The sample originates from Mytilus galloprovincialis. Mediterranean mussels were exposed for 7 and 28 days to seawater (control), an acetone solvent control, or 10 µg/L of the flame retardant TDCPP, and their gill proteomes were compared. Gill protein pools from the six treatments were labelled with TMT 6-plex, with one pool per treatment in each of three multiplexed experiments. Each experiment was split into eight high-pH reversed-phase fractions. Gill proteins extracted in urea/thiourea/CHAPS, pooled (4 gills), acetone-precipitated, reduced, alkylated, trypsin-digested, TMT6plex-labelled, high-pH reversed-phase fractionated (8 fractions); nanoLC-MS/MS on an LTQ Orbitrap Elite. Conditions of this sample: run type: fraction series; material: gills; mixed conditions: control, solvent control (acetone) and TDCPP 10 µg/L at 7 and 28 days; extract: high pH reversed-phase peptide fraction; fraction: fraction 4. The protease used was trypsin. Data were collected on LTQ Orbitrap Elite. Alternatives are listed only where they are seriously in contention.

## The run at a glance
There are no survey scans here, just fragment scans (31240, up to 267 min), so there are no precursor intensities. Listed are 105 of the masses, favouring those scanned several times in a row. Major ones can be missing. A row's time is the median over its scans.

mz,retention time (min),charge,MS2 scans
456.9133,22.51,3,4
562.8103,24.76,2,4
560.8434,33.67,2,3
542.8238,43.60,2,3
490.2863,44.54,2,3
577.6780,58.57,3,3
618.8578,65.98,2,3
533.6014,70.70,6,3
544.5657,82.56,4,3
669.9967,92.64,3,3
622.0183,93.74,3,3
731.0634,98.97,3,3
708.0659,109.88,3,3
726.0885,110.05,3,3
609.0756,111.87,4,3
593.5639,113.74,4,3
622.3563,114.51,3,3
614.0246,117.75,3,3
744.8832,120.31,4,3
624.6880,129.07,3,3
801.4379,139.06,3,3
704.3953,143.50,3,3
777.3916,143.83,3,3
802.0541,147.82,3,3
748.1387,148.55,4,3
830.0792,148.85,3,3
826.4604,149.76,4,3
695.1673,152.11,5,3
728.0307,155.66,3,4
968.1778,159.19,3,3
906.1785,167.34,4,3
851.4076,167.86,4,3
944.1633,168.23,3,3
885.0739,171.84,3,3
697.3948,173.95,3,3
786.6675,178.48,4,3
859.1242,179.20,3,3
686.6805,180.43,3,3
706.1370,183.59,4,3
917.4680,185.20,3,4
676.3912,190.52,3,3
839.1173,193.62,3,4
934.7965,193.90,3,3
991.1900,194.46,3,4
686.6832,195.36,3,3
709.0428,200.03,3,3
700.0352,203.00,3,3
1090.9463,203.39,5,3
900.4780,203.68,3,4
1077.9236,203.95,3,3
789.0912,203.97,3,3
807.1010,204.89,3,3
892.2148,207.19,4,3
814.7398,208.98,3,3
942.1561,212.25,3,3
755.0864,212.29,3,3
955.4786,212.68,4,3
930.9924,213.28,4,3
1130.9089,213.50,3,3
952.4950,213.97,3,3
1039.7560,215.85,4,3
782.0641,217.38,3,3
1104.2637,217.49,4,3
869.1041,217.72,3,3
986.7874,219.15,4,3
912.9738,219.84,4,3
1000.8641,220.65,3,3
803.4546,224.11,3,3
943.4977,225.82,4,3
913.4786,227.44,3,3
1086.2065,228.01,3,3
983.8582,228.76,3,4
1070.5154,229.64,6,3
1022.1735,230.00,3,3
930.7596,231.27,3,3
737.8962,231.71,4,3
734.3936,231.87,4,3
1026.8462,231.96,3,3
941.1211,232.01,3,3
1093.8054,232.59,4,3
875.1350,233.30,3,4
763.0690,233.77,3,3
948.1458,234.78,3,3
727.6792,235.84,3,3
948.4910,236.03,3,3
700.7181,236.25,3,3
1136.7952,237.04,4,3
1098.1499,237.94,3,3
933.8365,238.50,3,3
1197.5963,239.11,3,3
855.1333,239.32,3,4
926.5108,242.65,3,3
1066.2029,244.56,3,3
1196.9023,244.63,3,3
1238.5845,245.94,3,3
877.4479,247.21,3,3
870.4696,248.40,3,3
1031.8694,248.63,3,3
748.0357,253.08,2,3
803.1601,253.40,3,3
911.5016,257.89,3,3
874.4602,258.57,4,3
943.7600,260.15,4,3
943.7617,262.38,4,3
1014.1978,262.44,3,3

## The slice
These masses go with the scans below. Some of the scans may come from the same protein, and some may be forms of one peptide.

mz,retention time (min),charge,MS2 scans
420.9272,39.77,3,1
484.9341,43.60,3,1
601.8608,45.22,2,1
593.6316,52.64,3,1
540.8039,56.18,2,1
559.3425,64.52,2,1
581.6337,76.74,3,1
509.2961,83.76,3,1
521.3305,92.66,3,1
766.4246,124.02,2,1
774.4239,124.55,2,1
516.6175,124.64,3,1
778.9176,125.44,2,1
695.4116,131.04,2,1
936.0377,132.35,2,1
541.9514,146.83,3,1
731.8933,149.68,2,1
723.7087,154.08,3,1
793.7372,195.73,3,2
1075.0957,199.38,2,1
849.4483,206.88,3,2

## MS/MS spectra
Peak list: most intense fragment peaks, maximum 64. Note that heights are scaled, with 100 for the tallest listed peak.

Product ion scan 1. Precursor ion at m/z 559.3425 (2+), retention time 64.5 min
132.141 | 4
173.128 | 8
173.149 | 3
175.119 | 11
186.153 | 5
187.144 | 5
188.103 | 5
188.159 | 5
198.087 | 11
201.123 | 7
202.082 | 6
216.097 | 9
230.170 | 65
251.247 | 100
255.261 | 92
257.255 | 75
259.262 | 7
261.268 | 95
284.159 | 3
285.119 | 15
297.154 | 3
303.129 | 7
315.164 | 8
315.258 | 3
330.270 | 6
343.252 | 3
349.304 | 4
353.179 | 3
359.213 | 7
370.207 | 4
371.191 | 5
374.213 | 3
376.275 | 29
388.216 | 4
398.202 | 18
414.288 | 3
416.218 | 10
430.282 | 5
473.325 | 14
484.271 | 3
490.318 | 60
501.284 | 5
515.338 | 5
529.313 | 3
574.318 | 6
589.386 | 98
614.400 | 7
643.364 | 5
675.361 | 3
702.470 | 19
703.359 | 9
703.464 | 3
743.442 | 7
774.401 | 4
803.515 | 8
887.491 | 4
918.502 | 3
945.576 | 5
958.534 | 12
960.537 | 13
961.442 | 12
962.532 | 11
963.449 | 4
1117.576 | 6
Peak assignments: 589.39 (y3), 230.17 (cleaved tag), 490.32 (y2), 376.28 (y1), 702.47 (y4), 398.20 (b4-H2O), 285.12 (int SNT-H2O), 173.13 (a2), 803.52 (y5), 315.16 (b3), 201.12 (b2), 303.13 (int SNT), 297.15 (b3-H2O)
Top hit: LSNTIVNK[+229.1629]
Match confidence: secure
Other candidates: -

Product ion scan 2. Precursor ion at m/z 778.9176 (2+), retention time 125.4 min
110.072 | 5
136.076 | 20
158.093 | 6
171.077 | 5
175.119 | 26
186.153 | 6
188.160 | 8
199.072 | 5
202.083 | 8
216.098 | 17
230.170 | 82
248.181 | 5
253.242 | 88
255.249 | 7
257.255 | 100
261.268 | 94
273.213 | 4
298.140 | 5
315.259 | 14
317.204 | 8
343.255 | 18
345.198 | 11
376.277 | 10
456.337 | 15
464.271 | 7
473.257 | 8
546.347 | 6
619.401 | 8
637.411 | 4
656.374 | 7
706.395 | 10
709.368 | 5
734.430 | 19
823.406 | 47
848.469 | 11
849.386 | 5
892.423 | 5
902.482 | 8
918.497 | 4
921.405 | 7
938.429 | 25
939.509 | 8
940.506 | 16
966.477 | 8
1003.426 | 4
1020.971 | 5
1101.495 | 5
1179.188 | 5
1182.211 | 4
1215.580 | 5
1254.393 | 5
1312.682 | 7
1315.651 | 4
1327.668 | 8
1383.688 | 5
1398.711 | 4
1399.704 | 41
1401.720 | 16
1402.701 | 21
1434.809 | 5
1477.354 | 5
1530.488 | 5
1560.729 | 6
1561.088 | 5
Peak assignments: 230.17 (cleaved tag), 823.41 (y7), 175.12 (y1), 938.43 (y8), 136.08 (immonium Y), 734.43 (b4), 343.26 (b1), 456.34 (b2), 315.26 (a1), 848.47 (b5), 619.40 (b3), 921.41 (y8-NH3), 158.09 (y1-NH3), 709.37 (y6), 1101.50 (y9)
Top hit: [+229.1629]-LLYN[+0.9840]NVSNYAR
Match confidence: secure
Other candidates: -

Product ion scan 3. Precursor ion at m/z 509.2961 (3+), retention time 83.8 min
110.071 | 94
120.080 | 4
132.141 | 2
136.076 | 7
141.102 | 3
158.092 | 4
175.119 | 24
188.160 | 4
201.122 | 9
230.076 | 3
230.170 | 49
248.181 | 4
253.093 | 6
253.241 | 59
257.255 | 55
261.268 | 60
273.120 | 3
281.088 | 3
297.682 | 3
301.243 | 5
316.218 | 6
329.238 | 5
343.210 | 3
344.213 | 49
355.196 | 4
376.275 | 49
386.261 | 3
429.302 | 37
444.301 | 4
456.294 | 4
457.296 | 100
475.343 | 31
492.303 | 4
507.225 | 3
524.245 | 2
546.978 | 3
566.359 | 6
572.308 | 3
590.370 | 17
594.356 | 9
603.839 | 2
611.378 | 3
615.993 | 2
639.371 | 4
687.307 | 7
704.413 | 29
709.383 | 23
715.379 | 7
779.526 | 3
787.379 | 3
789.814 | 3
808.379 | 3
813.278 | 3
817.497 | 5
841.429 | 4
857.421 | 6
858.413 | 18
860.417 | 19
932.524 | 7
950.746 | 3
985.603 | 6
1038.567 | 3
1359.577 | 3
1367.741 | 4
Peak assignments: 457.30 (b2), 110.07 (immonium H), 230.17 (cleaved tag), 344.21 (b1), 376.28 (y1), 429.30 (a2), 475.34 (y2), 704.41 (y4), 709.38 (b4), 590.37 (y3), 594.36 (b3), 932.52 (y6), 316.22 (a1), 253.09 (int HD), 566.36 (a3), 817.50 (y5), 355.20 (b4^2+), 297.68 (b3^2+), 230.08 (int ND)
Top hit: [+229.1629]-NLHDLNDVK[+229.1629]
Match confidence: secure
Other candidates: -

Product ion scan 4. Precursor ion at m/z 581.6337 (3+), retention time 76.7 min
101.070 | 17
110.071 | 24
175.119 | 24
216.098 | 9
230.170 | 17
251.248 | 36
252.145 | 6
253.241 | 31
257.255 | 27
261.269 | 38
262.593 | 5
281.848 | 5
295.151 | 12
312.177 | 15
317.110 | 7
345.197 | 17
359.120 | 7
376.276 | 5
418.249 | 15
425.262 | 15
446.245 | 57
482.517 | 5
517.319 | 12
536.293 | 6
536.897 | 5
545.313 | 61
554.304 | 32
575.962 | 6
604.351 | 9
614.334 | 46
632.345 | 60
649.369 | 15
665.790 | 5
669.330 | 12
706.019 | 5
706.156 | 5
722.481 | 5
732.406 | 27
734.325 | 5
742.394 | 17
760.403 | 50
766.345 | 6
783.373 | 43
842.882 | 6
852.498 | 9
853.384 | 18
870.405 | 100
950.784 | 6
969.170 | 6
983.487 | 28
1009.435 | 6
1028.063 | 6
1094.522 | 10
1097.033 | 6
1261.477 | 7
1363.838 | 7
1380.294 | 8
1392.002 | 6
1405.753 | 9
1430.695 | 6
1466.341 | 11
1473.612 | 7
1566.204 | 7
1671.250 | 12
Peak assignments: 870.41 (y7), 545.31 (b3), 632.35 (b4), 446.25 (b2), 760.40 (b5), 614.33 (b4-H2O), 783.37 (y6), 554.30 (y4), 983.49 (y8), 732.41 (a5), 175.12 (y1), 110.07 (immonium H), 853.38 (y7-NH3), 345.20 (b1), 230.17 (cleaved tag), 742.39 (b5-H2O), 101.07 (immonium Q), 312.18 (y2), 425.26 (y3), 418.25 (a2), 295.15 (y2-NH3), 517.32 (a3), 669.33 (y5), 1094.52 (y9-NH3), 604.35 (a4), 216.10 (int SQ), 317.11 (int SND), 359.12 (int NDE), 766.35 (y6-NH3), 536.29 (y4-H2O), 575.96 (precursor-NH3^3+)
Top hit: [+229.1629]-DTVSQLSNDEIHR
Match confidence: secure
Other candidates: -

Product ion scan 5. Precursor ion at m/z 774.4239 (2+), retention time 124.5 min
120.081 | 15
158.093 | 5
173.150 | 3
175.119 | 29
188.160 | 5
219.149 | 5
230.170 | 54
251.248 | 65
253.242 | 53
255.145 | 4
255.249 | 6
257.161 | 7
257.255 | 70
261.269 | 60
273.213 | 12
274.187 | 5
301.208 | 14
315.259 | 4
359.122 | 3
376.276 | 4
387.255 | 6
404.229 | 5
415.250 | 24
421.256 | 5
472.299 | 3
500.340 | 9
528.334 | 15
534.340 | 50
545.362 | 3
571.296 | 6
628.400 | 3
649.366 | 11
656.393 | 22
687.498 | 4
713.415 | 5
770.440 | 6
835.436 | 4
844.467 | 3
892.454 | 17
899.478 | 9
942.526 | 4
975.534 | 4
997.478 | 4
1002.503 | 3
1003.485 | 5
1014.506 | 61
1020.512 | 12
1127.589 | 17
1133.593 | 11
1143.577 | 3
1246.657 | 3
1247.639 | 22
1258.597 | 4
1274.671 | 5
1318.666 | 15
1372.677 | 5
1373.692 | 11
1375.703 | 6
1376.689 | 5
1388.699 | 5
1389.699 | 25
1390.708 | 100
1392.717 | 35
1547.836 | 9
Peak assignments: 1014.51 (b8), 230.17 (cleaved tag), 534.34 (y4), 175.12 (y1), 415.25 (b2), 1247.64 (y11), 656.39 (b4), 892.45 (y8), 1127.59 (b9), 120.08 (immonium F), 528.33 (b3), 301.21 (b1), 1020.51 (y9), 273.21 (a1), 649.37 (y5), 1133.59 (y10), 500.34 (a3), 1547.84 (precursor), 899.48 (b7), 257.16 (y2-NH3), 770.44 (b6), 387.26 (a2), 713.42 (b5), 1003.49 (y9-NH3), 158.09 (y1-NH3), 404.23 (y3-NH3), 274.19 (y2), 421.26 (y3), 997.48 (b8-NH3), 835.44 (y7), 628.40 (a4), 1002.50 (y9-H2O), 359.12 (int GGED)
Top hit: [+229.1629]-ANLQGGEDLFVR
Match confidence: secure
Other candidates: -

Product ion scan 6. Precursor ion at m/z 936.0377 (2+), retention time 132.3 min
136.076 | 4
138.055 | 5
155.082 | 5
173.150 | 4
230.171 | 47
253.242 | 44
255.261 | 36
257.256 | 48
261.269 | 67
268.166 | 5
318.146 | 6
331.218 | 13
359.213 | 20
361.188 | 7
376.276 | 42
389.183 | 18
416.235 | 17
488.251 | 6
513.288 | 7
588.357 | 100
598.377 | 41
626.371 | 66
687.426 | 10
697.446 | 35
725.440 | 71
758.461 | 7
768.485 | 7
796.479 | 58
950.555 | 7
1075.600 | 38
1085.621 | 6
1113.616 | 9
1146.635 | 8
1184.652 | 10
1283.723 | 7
Peak assignments: 588.36 (y3), 725.44 (b5), 626.37 (b4), 796.48 (b6), 230.17 (cleaved tag), 376.28 (y1), 598.38 (a4), 1075.60 (y8), 697.45 (a5), 359.21 (b1), 389.18 (int APGY), 416.24 (b2), 331.22 (a1), 1184.65 (b10), 687.43 (y4), 1113.62 (b9), 1146.64 (y9), 758.46 (y5), 950.56 (b8), 513.29 (b3), 768.49 (a6), 1283.72 (b11), 318.15 (int PGY), 488.25 (int PGYAV), 1085.62 (a9), 268.17 (int GPL), 155.08 (int GP), 136.08 (immonium Y)
Top hit: [+229.1629]-EGPLVAPGYAVPDK[+229.1629]
Match confidence: secure
Other candidates: -

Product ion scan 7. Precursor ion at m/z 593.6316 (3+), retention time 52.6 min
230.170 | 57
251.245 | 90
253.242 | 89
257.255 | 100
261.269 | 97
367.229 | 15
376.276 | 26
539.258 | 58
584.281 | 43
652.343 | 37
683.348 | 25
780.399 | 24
Peak assignments: 539.26 (y5), 230.17 (cleaved tag), 584.28 (b3), 652.34 (y6), 683.35 (b4), 780.40 (y7), 367.23 (b1)
Top hit: [+229.1629]-HGC[+57.0215]VSGTAQLGYSGR
Match confidence: probable
Other candidates: -

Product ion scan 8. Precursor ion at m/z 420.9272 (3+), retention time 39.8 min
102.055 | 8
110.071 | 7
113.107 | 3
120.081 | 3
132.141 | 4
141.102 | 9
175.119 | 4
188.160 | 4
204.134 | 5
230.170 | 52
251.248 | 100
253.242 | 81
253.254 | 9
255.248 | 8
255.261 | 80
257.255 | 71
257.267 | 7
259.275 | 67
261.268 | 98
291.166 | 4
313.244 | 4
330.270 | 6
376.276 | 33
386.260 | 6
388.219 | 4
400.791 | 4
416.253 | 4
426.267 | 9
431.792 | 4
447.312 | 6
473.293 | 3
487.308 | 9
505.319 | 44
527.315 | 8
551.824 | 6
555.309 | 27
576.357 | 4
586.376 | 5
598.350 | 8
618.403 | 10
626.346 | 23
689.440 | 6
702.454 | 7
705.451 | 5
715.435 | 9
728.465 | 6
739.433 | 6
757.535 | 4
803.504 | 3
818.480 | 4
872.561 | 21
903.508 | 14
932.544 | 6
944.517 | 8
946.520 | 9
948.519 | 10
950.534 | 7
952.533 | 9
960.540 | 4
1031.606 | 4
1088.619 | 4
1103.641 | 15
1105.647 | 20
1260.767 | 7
Peak assignments: 230.17 (cleaved tag), 505.32 (y2), 376.28 (y1), 555.31 (b3-NH3), 626.35 (b4-NH3), 618.40 (y3), 487.31 (y2-H2O), 426.27 (b2-NH3), 102.06 (immonium E), 1260.77 (precursor), 689.44 (y4), 739.43 (b5-NH3), 818.48 (y5)
Top hit: [+229.1629]-GREAIEK[+229.1629]
Match confidence: secure
Other candidates: -

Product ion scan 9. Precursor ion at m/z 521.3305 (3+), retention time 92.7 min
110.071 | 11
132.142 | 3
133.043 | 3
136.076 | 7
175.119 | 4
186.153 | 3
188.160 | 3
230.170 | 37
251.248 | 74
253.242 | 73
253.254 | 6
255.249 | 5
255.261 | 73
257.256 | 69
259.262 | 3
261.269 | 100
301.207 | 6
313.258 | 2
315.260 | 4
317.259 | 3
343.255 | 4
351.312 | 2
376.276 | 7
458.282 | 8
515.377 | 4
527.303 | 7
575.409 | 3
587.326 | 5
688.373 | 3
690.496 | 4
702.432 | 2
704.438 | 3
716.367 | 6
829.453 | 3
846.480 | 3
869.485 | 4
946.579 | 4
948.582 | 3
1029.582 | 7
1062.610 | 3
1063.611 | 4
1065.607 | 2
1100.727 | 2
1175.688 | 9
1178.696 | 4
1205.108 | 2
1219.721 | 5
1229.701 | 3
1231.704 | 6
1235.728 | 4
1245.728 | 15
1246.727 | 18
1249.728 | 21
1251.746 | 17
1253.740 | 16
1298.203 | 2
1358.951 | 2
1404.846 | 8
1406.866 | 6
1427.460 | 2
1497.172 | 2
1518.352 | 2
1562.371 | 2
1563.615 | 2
Peak assignments: 230.17 (cleaved tag), 458.28 (b2), 376.28 (y1), 716.37 (b4), 587.33 (b3), 1219.72 (y6), 315.26 (a1), 343.26 (b1), 688.37 (a4), 829.45 (b5)
Top hit: [+229.1629]-IDEELK[+229.1629]K[+229.1629]
Match confidence: favoured
Other candidates: -

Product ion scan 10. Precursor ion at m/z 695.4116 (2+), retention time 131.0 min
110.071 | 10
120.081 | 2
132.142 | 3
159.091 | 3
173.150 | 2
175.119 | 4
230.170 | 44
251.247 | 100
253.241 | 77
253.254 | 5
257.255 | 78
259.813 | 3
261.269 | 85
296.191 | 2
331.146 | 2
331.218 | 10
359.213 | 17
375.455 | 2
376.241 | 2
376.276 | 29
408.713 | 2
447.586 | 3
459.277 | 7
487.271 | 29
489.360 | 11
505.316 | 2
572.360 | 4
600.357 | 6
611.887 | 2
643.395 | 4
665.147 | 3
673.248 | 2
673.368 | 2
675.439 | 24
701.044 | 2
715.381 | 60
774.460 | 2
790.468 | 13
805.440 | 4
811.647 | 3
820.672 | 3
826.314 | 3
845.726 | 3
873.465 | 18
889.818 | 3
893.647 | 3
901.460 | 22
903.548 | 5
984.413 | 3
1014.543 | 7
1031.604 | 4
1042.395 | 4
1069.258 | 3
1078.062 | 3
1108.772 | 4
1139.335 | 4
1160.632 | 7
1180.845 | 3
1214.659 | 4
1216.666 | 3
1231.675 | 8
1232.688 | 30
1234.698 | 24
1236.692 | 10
Peak assignments: 715.38 (b4), 230.17 (cleaved tag), 487.27 (b2), 376.28 (y1), 675.44 (y3), 901.46 (b5), 873.47 (a5), 359.21 (b1), 790.47 (y4), 489.36 (y2), 331.22 (a1), 459.28 (a2), 1014.54 (b6), 600.36 (b3), 903.55 (y5), 1031.60 (y6), 572.36 (a3), 159.09 (immonium W)
Top hit: [+229.1629]-EQIDWIK[+229.1629]
Match confidence: secure
Other candidates: -

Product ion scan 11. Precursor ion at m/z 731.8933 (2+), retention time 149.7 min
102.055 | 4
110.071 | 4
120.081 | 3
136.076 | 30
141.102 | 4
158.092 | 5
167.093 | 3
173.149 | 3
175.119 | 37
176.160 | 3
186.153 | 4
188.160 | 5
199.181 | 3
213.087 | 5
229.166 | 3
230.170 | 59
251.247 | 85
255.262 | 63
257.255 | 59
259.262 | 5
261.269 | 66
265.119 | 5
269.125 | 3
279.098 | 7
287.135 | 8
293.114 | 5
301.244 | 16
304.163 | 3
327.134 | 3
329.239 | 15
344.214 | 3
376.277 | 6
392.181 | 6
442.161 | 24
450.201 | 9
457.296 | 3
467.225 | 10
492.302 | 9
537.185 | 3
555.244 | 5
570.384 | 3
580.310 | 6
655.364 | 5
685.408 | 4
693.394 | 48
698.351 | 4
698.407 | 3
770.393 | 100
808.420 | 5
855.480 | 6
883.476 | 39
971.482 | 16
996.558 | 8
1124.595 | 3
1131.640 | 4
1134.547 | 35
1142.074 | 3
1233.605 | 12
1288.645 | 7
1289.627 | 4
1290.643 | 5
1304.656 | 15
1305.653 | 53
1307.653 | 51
Peak assignments: 770.39 (b4), 230.17 (cleaved tag), 693.39 (y5), 883.48 (b5), 175.12 (y1), 1134.55 (y8), 136.08 (immonium Y), 442.16 (int YYD), 971.48 (y7), 301.24 (a1), 329.24 (b1), 467.23 (y3), 450.20 (y3-NH3), 492.30 (b2), 996.56 (b6), 287.14 (y2-NH3), 580.31 (y4), 392.18 (int YDL), 855.48 (a5), 158.09 (y1-NH3), 808.42 (y6), 555.24 (int YYDL), 655.36 (b3), 102.06 (immonium E), 304.16 (y2)
Top hit: [+229.1629]-VYYDLIYER
Match confidence: secure
Other candidates: -

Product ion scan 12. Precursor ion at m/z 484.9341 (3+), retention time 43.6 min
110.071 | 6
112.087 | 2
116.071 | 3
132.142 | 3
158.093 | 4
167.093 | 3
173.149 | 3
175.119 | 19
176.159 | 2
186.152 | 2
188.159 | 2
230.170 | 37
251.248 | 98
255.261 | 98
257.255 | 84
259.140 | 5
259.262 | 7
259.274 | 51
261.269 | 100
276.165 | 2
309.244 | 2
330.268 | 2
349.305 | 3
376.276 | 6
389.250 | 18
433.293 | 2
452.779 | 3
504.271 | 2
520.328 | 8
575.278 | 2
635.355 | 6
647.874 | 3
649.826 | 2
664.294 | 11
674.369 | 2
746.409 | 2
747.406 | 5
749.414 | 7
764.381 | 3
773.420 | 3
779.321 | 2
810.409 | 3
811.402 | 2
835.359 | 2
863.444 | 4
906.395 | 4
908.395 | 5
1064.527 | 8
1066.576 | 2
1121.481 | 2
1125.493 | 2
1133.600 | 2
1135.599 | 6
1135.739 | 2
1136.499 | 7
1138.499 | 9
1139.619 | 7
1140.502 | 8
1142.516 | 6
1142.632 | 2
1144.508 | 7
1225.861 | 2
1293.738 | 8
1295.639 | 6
Peak assignments: 230.17 (cleaved tag), 175.12 (y1), 389.25 (y3), 664.29 (y5), 1064.53 (b5), 259.14 (y2-NH3), 158.09 (y1-NH3), 112.09 (immonium R-NH3), 504.27 (y4), 779.32 (y6), 276.17 (y2)
Top hit: [+229.1629]-SK[+229.1629]DC[+57.0215]DLTR
Match confidence: probable
Other candidates: -

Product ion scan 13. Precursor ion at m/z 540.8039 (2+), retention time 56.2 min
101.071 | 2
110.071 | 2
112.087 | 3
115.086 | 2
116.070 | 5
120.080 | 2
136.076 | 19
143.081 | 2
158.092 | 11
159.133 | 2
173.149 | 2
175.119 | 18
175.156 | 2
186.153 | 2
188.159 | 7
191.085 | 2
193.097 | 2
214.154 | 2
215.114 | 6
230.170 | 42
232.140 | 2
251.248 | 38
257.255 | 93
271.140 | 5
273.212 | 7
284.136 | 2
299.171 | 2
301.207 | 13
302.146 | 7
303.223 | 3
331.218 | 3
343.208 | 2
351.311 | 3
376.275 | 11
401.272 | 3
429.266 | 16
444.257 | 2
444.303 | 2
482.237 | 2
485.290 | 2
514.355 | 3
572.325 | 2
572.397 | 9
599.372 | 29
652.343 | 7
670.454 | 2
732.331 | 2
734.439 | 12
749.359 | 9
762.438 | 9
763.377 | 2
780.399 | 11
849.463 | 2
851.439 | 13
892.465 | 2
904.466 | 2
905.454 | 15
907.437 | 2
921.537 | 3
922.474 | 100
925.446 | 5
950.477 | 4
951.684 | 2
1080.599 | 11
Peak assignments: 230.17 (cleaved tag), 599.37 (b4), 136.08 (immonium Y), 175.12 (y1), 429.27 (b2), 301.21 (b1), 734.44 (a5), 780.40 (y7), 1080.60 (precursor), 158.09 (y1-NH3), 762.44 (b5), 302.15 (y3-NH3), 652.34 (y6), 273.21 (a1), 215.11 (y2-NH3), 401.27 (a2), 112.09 (immonium R-NH3), 514.36 (a3), 763.38 (y7-NH3), 232.14 (y2), 849.46 (b6), 299.17 (int QLG), 482.24 (y4), 101.07 (immonium Q)
Top hit: [+229.1629]-AQLGYSGR
Match confidence: secure
Other candidates: -

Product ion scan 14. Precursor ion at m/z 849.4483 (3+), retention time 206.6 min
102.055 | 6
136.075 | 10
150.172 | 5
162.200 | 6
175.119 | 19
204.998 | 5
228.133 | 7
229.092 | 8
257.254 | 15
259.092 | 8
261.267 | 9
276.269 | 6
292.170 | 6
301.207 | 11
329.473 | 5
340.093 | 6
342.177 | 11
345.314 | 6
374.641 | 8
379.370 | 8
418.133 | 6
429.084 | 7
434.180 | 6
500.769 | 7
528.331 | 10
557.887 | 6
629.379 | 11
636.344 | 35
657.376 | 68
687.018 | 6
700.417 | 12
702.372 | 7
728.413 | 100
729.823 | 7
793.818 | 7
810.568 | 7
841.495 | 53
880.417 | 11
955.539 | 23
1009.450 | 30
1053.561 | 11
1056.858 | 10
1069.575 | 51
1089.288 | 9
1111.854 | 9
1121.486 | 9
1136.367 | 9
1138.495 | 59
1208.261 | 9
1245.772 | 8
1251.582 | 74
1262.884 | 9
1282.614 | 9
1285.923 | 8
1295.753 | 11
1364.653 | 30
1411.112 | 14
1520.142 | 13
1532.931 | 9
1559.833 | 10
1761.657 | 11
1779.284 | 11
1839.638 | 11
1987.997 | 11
Peak assignments: 728.41 (b5), 1251.58 (y10), 657.38 (b4), 1138.50 (y9), 841.50 (b6), 1069.58 (b8), 636.34 (y5), 1364.65 (y11), 1009.45 (y8), 955.54 (b7), 175.12 (y1), 700.42 (a5), 880.42 (y7), 342.18 (int LNN), 629.38 (a4), 1295.75 (b10), 301.21 (b1), 528.33 (b3), 136.08 (immonium Y), 1121.49 (y9-NH3), 229.09 (int NN), 259.09 (int EE), 228.13 (int IN), 102.06 (immonium E)
Top hit: [+229.1629]-AINEALNNLLIEEEDYQGLR
Match confidence: secure
Other candidates: -

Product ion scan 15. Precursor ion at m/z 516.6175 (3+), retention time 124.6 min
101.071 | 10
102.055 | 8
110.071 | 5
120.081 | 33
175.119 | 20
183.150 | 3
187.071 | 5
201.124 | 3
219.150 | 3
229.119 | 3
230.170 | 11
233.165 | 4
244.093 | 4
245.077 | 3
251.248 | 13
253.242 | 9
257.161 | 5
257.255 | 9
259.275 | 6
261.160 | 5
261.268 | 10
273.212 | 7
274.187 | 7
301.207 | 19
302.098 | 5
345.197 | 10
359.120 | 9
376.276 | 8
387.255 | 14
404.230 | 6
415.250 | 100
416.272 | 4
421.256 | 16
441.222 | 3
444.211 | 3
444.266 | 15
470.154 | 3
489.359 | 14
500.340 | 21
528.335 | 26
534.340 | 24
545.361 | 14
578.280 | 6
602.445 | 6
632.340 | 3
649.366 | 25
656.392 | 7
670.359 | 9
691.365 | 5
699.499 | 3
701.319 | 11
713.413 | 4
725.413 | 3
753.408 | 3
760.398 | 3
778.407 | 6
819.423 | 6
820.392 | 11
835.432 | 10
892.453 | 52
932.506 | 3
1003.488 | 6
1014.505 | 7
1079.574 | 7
Same neutral mass as scan 5, at another charge and at about the same time. Recurring here: scan 5's b8, y1, y2, y3, y4, y5, y7 and y8.
Peak assignments: 415.25 (b2), 892.45 (y8), 120.08 (immonium F), 528.34 (b3), 649.37 (y5), 534.34 (y4), 500.34 (a3), 175.12 (y1), 301.21 (b1), 421.26 (y3), 387.26 (a2), 230.17 (cleaved tag), 835.43 (y7), 101.07 (immonium Q), 359.12 (int GGED), 102.06 (immonium E), 274.19 (y2), 273.21 (a1), 1014.51 (b8), 656.39 (b4), 1003.49 (y9-NH3), 778.41 (y6), 404.23 (y3-NH3), 187.07 (int GE), 257.16 (y2-NH3), 302.10 (int GED), 261.16 (int LF), 233.17 (int LF-CO), 244.09 (int GGE), 713.41 (b5), 245.08 (int ED), 632.34 (y5-NH3), 201.12 (int DL-CO), 753.41 (b6-NH3), 760.40 (y6-H2O), 229.12 (int DL)
Top hit: [+229.1629]-ANLQGGEDLFVR
Match confidence: secure
Other candidates: -

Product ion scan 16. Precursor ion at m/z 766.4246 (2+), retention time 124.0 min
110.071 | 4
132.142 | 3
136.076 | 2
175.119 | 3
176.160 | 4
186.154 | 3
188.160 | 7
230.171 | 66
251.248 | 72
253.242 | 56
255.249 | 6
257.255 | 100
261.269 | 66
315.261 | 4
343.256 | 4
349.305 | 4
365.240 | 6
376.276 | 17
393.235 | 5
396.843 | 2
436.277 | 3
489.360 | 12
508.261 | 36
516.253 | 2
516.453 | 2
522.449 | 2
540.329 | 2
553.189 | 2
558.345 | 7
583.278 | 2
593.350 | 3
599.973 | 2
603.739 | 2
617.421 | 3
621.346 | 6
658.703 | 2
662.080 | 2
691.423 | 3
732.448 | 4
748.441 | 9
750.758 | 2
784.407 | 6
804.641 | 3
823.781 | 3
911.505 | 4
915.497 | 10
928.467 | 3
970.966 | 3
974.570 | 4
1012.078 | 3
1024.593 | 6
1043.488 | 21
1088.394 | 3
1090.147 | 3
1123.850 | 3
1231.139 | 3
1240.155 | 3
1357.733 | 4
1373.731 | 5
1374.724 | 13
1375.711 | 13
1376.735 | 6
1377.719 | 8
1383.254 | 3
Peak assignments: 230.17 (cleaved tag), 508.26 (b2), 1043.49 (b7), 376.28 (y1), 489.36 (y2), 748.44 (y5), 621.35 (b3), 784.41 (b4), 365.24 (a1), 1024.59 (y7), 393.24 (b1), 911.51 (y6), 928.47 (b6), 691.42 (y4), 593.35 (a3), 136.08 (immonium Y)
Top hit: [+229.1629]-YDLYGSDIK[+229.1629]
Match confidence: secure
Other candidates: -

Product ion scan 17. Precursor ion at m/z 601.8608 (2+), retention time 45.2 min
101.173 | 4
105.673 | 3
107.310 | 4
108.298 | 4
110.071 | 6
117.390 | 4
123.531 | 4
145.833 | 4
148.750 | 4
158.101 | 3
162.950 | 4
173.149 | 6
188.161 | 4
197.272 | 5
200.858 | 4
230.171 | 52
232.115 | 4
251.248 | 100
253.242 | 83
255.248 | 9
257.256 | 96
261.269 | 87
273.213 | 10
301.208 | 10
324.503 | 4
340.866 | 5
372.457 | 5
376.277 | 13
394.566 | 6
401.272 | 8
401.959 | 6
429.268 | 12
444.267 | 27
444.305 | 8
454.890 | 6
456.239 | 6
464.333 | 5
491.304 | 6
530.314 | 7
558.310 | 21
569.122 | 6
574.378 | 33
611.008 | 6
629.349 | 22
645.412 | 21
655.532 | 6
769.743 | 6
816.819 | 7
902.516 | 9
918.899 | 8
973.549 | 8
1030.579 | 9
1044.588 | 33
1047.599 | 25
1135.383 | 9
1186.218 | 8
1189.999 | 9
Peak assignments: 230.17 (cleaved tag), 574.38 (y3), 629.35 (b4), 558.31 (b3), 645.41 (y4), 376.28 (y1), 429.27 (b2), 301.21 (b1), 273.21 (a1), 902.52 (y6), 401.27 (a2), 530.31 (a3)
Top hit: [+229.1629]-AQEAPTK[+229.1629]
Match confidence: probable
Other candidates: -

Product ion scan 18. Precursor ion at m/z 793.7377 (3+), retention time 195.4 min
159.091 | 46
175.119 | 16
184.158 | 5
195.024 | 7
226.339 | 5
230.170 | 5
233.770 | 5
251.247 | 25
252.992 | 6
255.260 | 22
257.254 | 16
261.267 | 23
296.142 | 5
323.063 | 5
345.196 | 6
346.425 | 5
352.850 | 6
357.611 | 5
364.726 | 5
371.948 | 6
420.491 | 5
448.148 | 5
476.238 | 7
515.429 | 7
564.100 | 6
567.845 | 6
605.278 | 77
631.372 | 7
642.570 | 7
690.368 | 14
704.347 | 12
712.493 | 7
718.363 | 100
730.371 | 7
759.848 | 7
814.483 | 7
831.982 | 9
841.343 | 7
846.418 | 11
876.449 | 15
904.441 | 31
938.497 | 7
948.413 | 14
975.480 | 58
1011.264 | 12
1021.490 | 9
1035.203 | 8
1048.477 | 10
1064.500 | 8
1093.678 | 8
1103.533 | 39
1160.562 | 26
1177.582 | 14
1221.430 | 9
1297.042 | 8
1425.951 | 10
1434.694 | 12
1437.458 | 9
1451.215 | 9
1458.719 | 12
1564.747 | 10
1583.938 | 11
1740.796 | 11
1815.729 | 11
Peak assignments: 718.36 (b4), 605.28 (b3), 975.48 (b6), 159.09 (immonium W), 1103.53 (b7), 904.44 (b5), 1160.56 (y9-NH3), 175.12 (y1), 876.45 (a5), 1177.58 (y9), 690.37 (a4), 948.41 (y7-NH3), 704.35 (y5-NH3), 1458.72 (y12-NH3), 1064.50 (y8), 476.24 (b2), 345.20 (b1), 230.17 (cleaved tag)
Top hit: [+229.1629]-DMELWAQVLVEDNEFRR
Match confidence: secure
Other candidates: -

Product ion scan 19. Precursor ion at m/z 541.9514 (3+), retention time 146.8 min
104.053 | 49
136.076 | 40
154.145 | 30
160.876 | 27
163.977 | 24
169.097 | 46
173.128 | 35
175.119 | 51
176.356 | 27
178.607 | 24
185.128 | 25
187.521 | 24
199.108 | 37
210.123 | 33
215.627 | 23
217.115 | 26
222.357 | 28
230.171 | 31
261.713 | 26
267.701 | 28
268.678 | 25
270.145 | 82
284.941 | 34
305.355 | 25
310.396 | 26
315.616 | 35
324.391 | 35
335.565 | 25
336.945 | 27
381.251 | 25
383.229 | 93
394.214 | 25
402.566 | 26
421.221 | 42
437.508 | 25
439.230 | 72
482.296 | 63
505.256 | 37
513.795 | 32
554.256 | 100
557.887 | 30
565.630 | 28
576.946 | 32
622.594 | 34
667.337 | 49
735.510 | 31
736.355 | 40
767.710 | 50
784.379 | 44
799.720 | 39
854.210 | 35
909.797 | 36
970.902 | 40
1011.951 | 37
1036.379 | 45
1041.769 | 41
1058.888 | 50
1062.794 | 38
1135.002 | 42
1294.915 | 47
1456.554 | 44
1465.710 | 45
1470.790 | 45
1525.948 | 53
Peak assignments: 554.26 (y4), 383.23 (b4), 270.15 (b3), 439.23 (y3), 482.30 (b5), 175.12 (y1), 104.05 (immonium M), 667.34 (y5), 421.22 (y3-H2O), 736.36 (y6-H2O), 136.08 (immonium Y), 199.11 (b2), 381.25 (int PALV)
Top hit: TPALVVGMTSLDTYR
Match confidence: secure
Other candidates: -

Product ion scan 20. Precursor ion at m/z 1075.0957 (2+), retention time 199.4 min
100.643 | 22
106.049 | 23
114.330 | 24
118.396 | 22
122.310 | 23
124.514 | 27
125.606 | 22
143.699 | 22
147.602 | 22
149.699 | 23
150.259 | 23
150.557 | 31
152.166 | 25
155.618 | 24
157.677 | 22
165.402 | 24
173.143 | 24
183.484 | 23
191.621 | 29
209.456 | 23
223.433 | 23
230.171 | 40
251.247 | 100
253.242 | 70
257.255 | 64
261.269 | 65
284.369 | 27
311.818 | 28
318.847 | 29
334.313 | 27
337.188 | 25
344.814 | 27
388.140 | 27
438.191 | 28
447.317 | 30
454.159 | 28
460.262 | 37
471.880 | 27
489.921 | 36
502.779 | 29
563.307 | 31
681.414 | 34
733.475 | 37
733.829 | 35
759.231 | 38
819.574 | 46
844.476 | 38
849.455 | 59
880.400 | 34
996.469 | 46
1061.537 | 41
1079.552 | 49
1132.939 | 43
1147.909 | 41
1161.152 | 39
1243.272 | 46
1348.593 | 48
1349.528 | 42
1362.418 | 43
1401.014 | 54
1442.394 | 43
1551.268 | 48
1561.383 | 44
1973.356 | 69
Peak assignments: 849.46 (b5), 1079.55 (b7), 1061.54 (b7-H2O), 230.17 (cleaved tag), 844.48 (y5), 460.26 (b2), 681.41 (y4), 447.32 (y2)
Top hit: [+229.1629]-ETFIETELIYAYAK[+229.1629]
Match confidence: probable
Other candidates: -

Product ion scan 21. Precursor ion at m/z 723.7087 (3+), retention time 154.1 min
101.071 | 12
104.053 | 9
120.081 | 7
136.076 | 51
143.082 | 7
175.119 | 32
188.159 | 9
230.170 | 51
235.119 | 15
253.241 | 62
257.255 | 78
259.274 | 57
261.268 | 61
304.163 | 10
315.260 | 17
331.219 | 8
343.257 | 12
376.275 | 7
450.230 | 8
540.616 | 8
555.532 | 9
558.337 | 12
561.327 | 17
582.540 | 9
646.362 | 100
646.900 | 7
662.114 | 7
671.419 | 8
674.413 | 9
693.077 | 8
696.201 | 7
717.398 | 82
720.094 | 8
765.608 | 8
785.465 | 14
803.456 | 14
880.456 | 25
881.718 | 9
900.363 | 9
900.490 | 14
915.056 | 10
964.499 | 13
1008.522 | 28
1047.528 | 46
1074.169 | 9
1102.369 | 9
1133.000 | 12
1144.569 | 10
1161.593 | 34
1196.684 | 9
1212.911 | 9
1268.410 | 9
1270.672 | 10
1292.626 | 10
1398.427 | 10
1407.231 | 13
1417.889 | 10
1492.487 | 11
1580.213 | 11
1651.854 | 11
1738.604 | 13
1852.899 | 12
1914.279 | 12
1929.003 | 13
Peak assignments: 646.36 (b4), 717.40 (b5), 230.17 (cleaved tag), 136.08 (immonium Y), 1161.59 (y10), 175.12 (y1), 1008.52 (b7), 880.46 (b6), 785.47 (y7), 900.49 (y8), 101.07 (immonium Q), 558.34 (y5), 1144.57 (y10-NH3), 331.22 (b1), 671.42 (y6), 120.08 (immonium F)
Top hit: [+229.1629]-TSIDAYQNFDNIALAQR
Match confidence: secure
Other candidates: -
Another precursor seems to contribute: [+229.1629]-ISMLEEDIMK[+229.1629]SEER, 3+, precursor 723.38. Ions: 304.16 (y2), 561.33 (b3), 674.41 (b4), 803.46 (b5), 1047.53 (b7)

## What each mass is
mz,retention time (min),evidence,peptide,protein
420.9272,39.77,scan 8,[+229.1629]-GREAIEK[+229.1629],Uncharacterized protein (A0A8B6F9D5)
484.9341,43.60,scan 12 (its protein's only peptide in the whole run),[+229.1629]-SK[+229.1629]DC[+57.0215]DLTR,Uncharacterized protein (A0A8B6E213) (rests on one peptide)
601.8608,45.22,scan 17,[+229.1629]-AQEAPTK[+229.1629],Nucleoside-diphosphate kinase (A0A8B6C6M3)
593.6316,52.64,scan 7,[+229.1629]-HGC[+57.0215]VSGTAQLGYSGR,H-type lectin domain-containing protein (A0A8B6FPG5)
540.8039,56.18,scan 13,[+229.1629]-AQLGYSGR,H-type lectin domain-containing protein (A0A8B6FPG5)
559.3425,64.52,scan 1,LSNTIVNK[+229.1629],Uncharacterized protein (A0A8B6F9D5)
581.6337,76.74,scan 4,[+229.1629]-DTVSQLSNDEIHR,Uncharacterized protein (A0A8B6F9D5)
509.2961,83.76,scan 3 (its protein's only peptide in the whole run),[+229.1629]-NLHDLNDVK[+229.1629],Nitric oxide synthase 1 (A0A8B6G6T2) (rests on one peptide)
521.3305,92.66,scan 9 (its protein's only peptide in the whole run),[+229.1629]-IDEELK[+229.1629]K[+229.1629] (uncertain),"Guanine nucleotide-binding protein G(s) subunit alpha (A0A8B6HDX4), if the peptide is right (rests on one peptide)"
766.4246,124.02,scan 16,[+229.1629]-YDLYGSDIK[+229.1629],glutathione transferase (A0A8B6DSG8)
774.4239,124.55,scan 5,[+229.1629]-ANLQGGEDLFVR,Clathrin heavy chain (A0A8B6GYC9)
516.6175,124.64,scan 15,[+229.1629]-ANLQGGEDLFVR,Clathrin heavy chain (A0A8B6GYC9)
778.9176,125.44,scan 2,[+229.1629]-LLYN[+0.9840]NVSNYAR,Clathrin heavy chain (A0A8B6GYC9)
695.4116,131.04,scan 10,[+229.1629]-EQIDWIK[+229.1629],"2-oxoglutarate dehydrogenase, mitochondrial (A0A8B6CYF0)"
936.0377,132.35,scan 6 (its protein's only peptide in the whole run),[+229.1629]-EGPLVAPGYAVPDK[+229.1629],Mitochondria-eating protein C-terminal domain-containing protein (A0A8B6D420) (rests on one peptide)
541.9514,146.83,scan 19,TPALVVGMTSLDTYR,H-type lectin domain-containing protein (A0A8B6FPG5)
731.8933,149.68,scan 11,[+229.1629]-VYYDLIYER,"2-oxoglutarate dehydrogenase, mitochondrial (A0A8B6CYF0)"
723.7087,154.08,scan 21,[+229.1629]-TSIDAYQNFDNIALAQR,Clathrin heavy chain (A0A8B6GYC9)
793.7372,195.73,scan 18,[+229.1629]-DMELWAQVLVEDNEFRR,Clathrin heavy chain (A0A8B6GYC9)
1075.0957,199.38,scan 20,[+229.1629]-ETFIETELIYAYAK[+229.1629],Clathrin heavy chain (A0A8B6GYC9)
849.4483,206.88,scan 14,[+229.1629]-AINEALNNLLIEEEDYQGLR,Clathrin heavy chain (A0A8B6GYC9)

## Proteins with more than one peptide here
- Scans 1, 4 and 8: 3 peptides of Uncharacterized protein (MGAL_10B086824, A0A8B6F9D5). These scans cover residues 25-32, 51-63 and 92-98 of its 159 residues.
- Scans 2, 5, 14, 15, 18, 20 and 21: 6 peptides of Clathrin heavy chain (MGAL_10B026917, A0A8B6GYC9). These scans cover residues 361-372, 958-974, 1172-1185, 1222-1232 and 1468-1504 of its 1681 residues.
- Scans 7, 13 and 19: 3 peptides of H-type lectin domain-containing protein (MGAL_10B088974, A0A8B6FPG5). These scans cover residues 157-171 and 189-203 of its 245 residues.
- Scans 10 and 11: 2 peptides of 2-oxoglutarate dehydrogenase, mitochondrial (MGAL_10B090584, A0A8B6CYF0). These scans cover residues 202-208 and 879-887 of its 993 residues.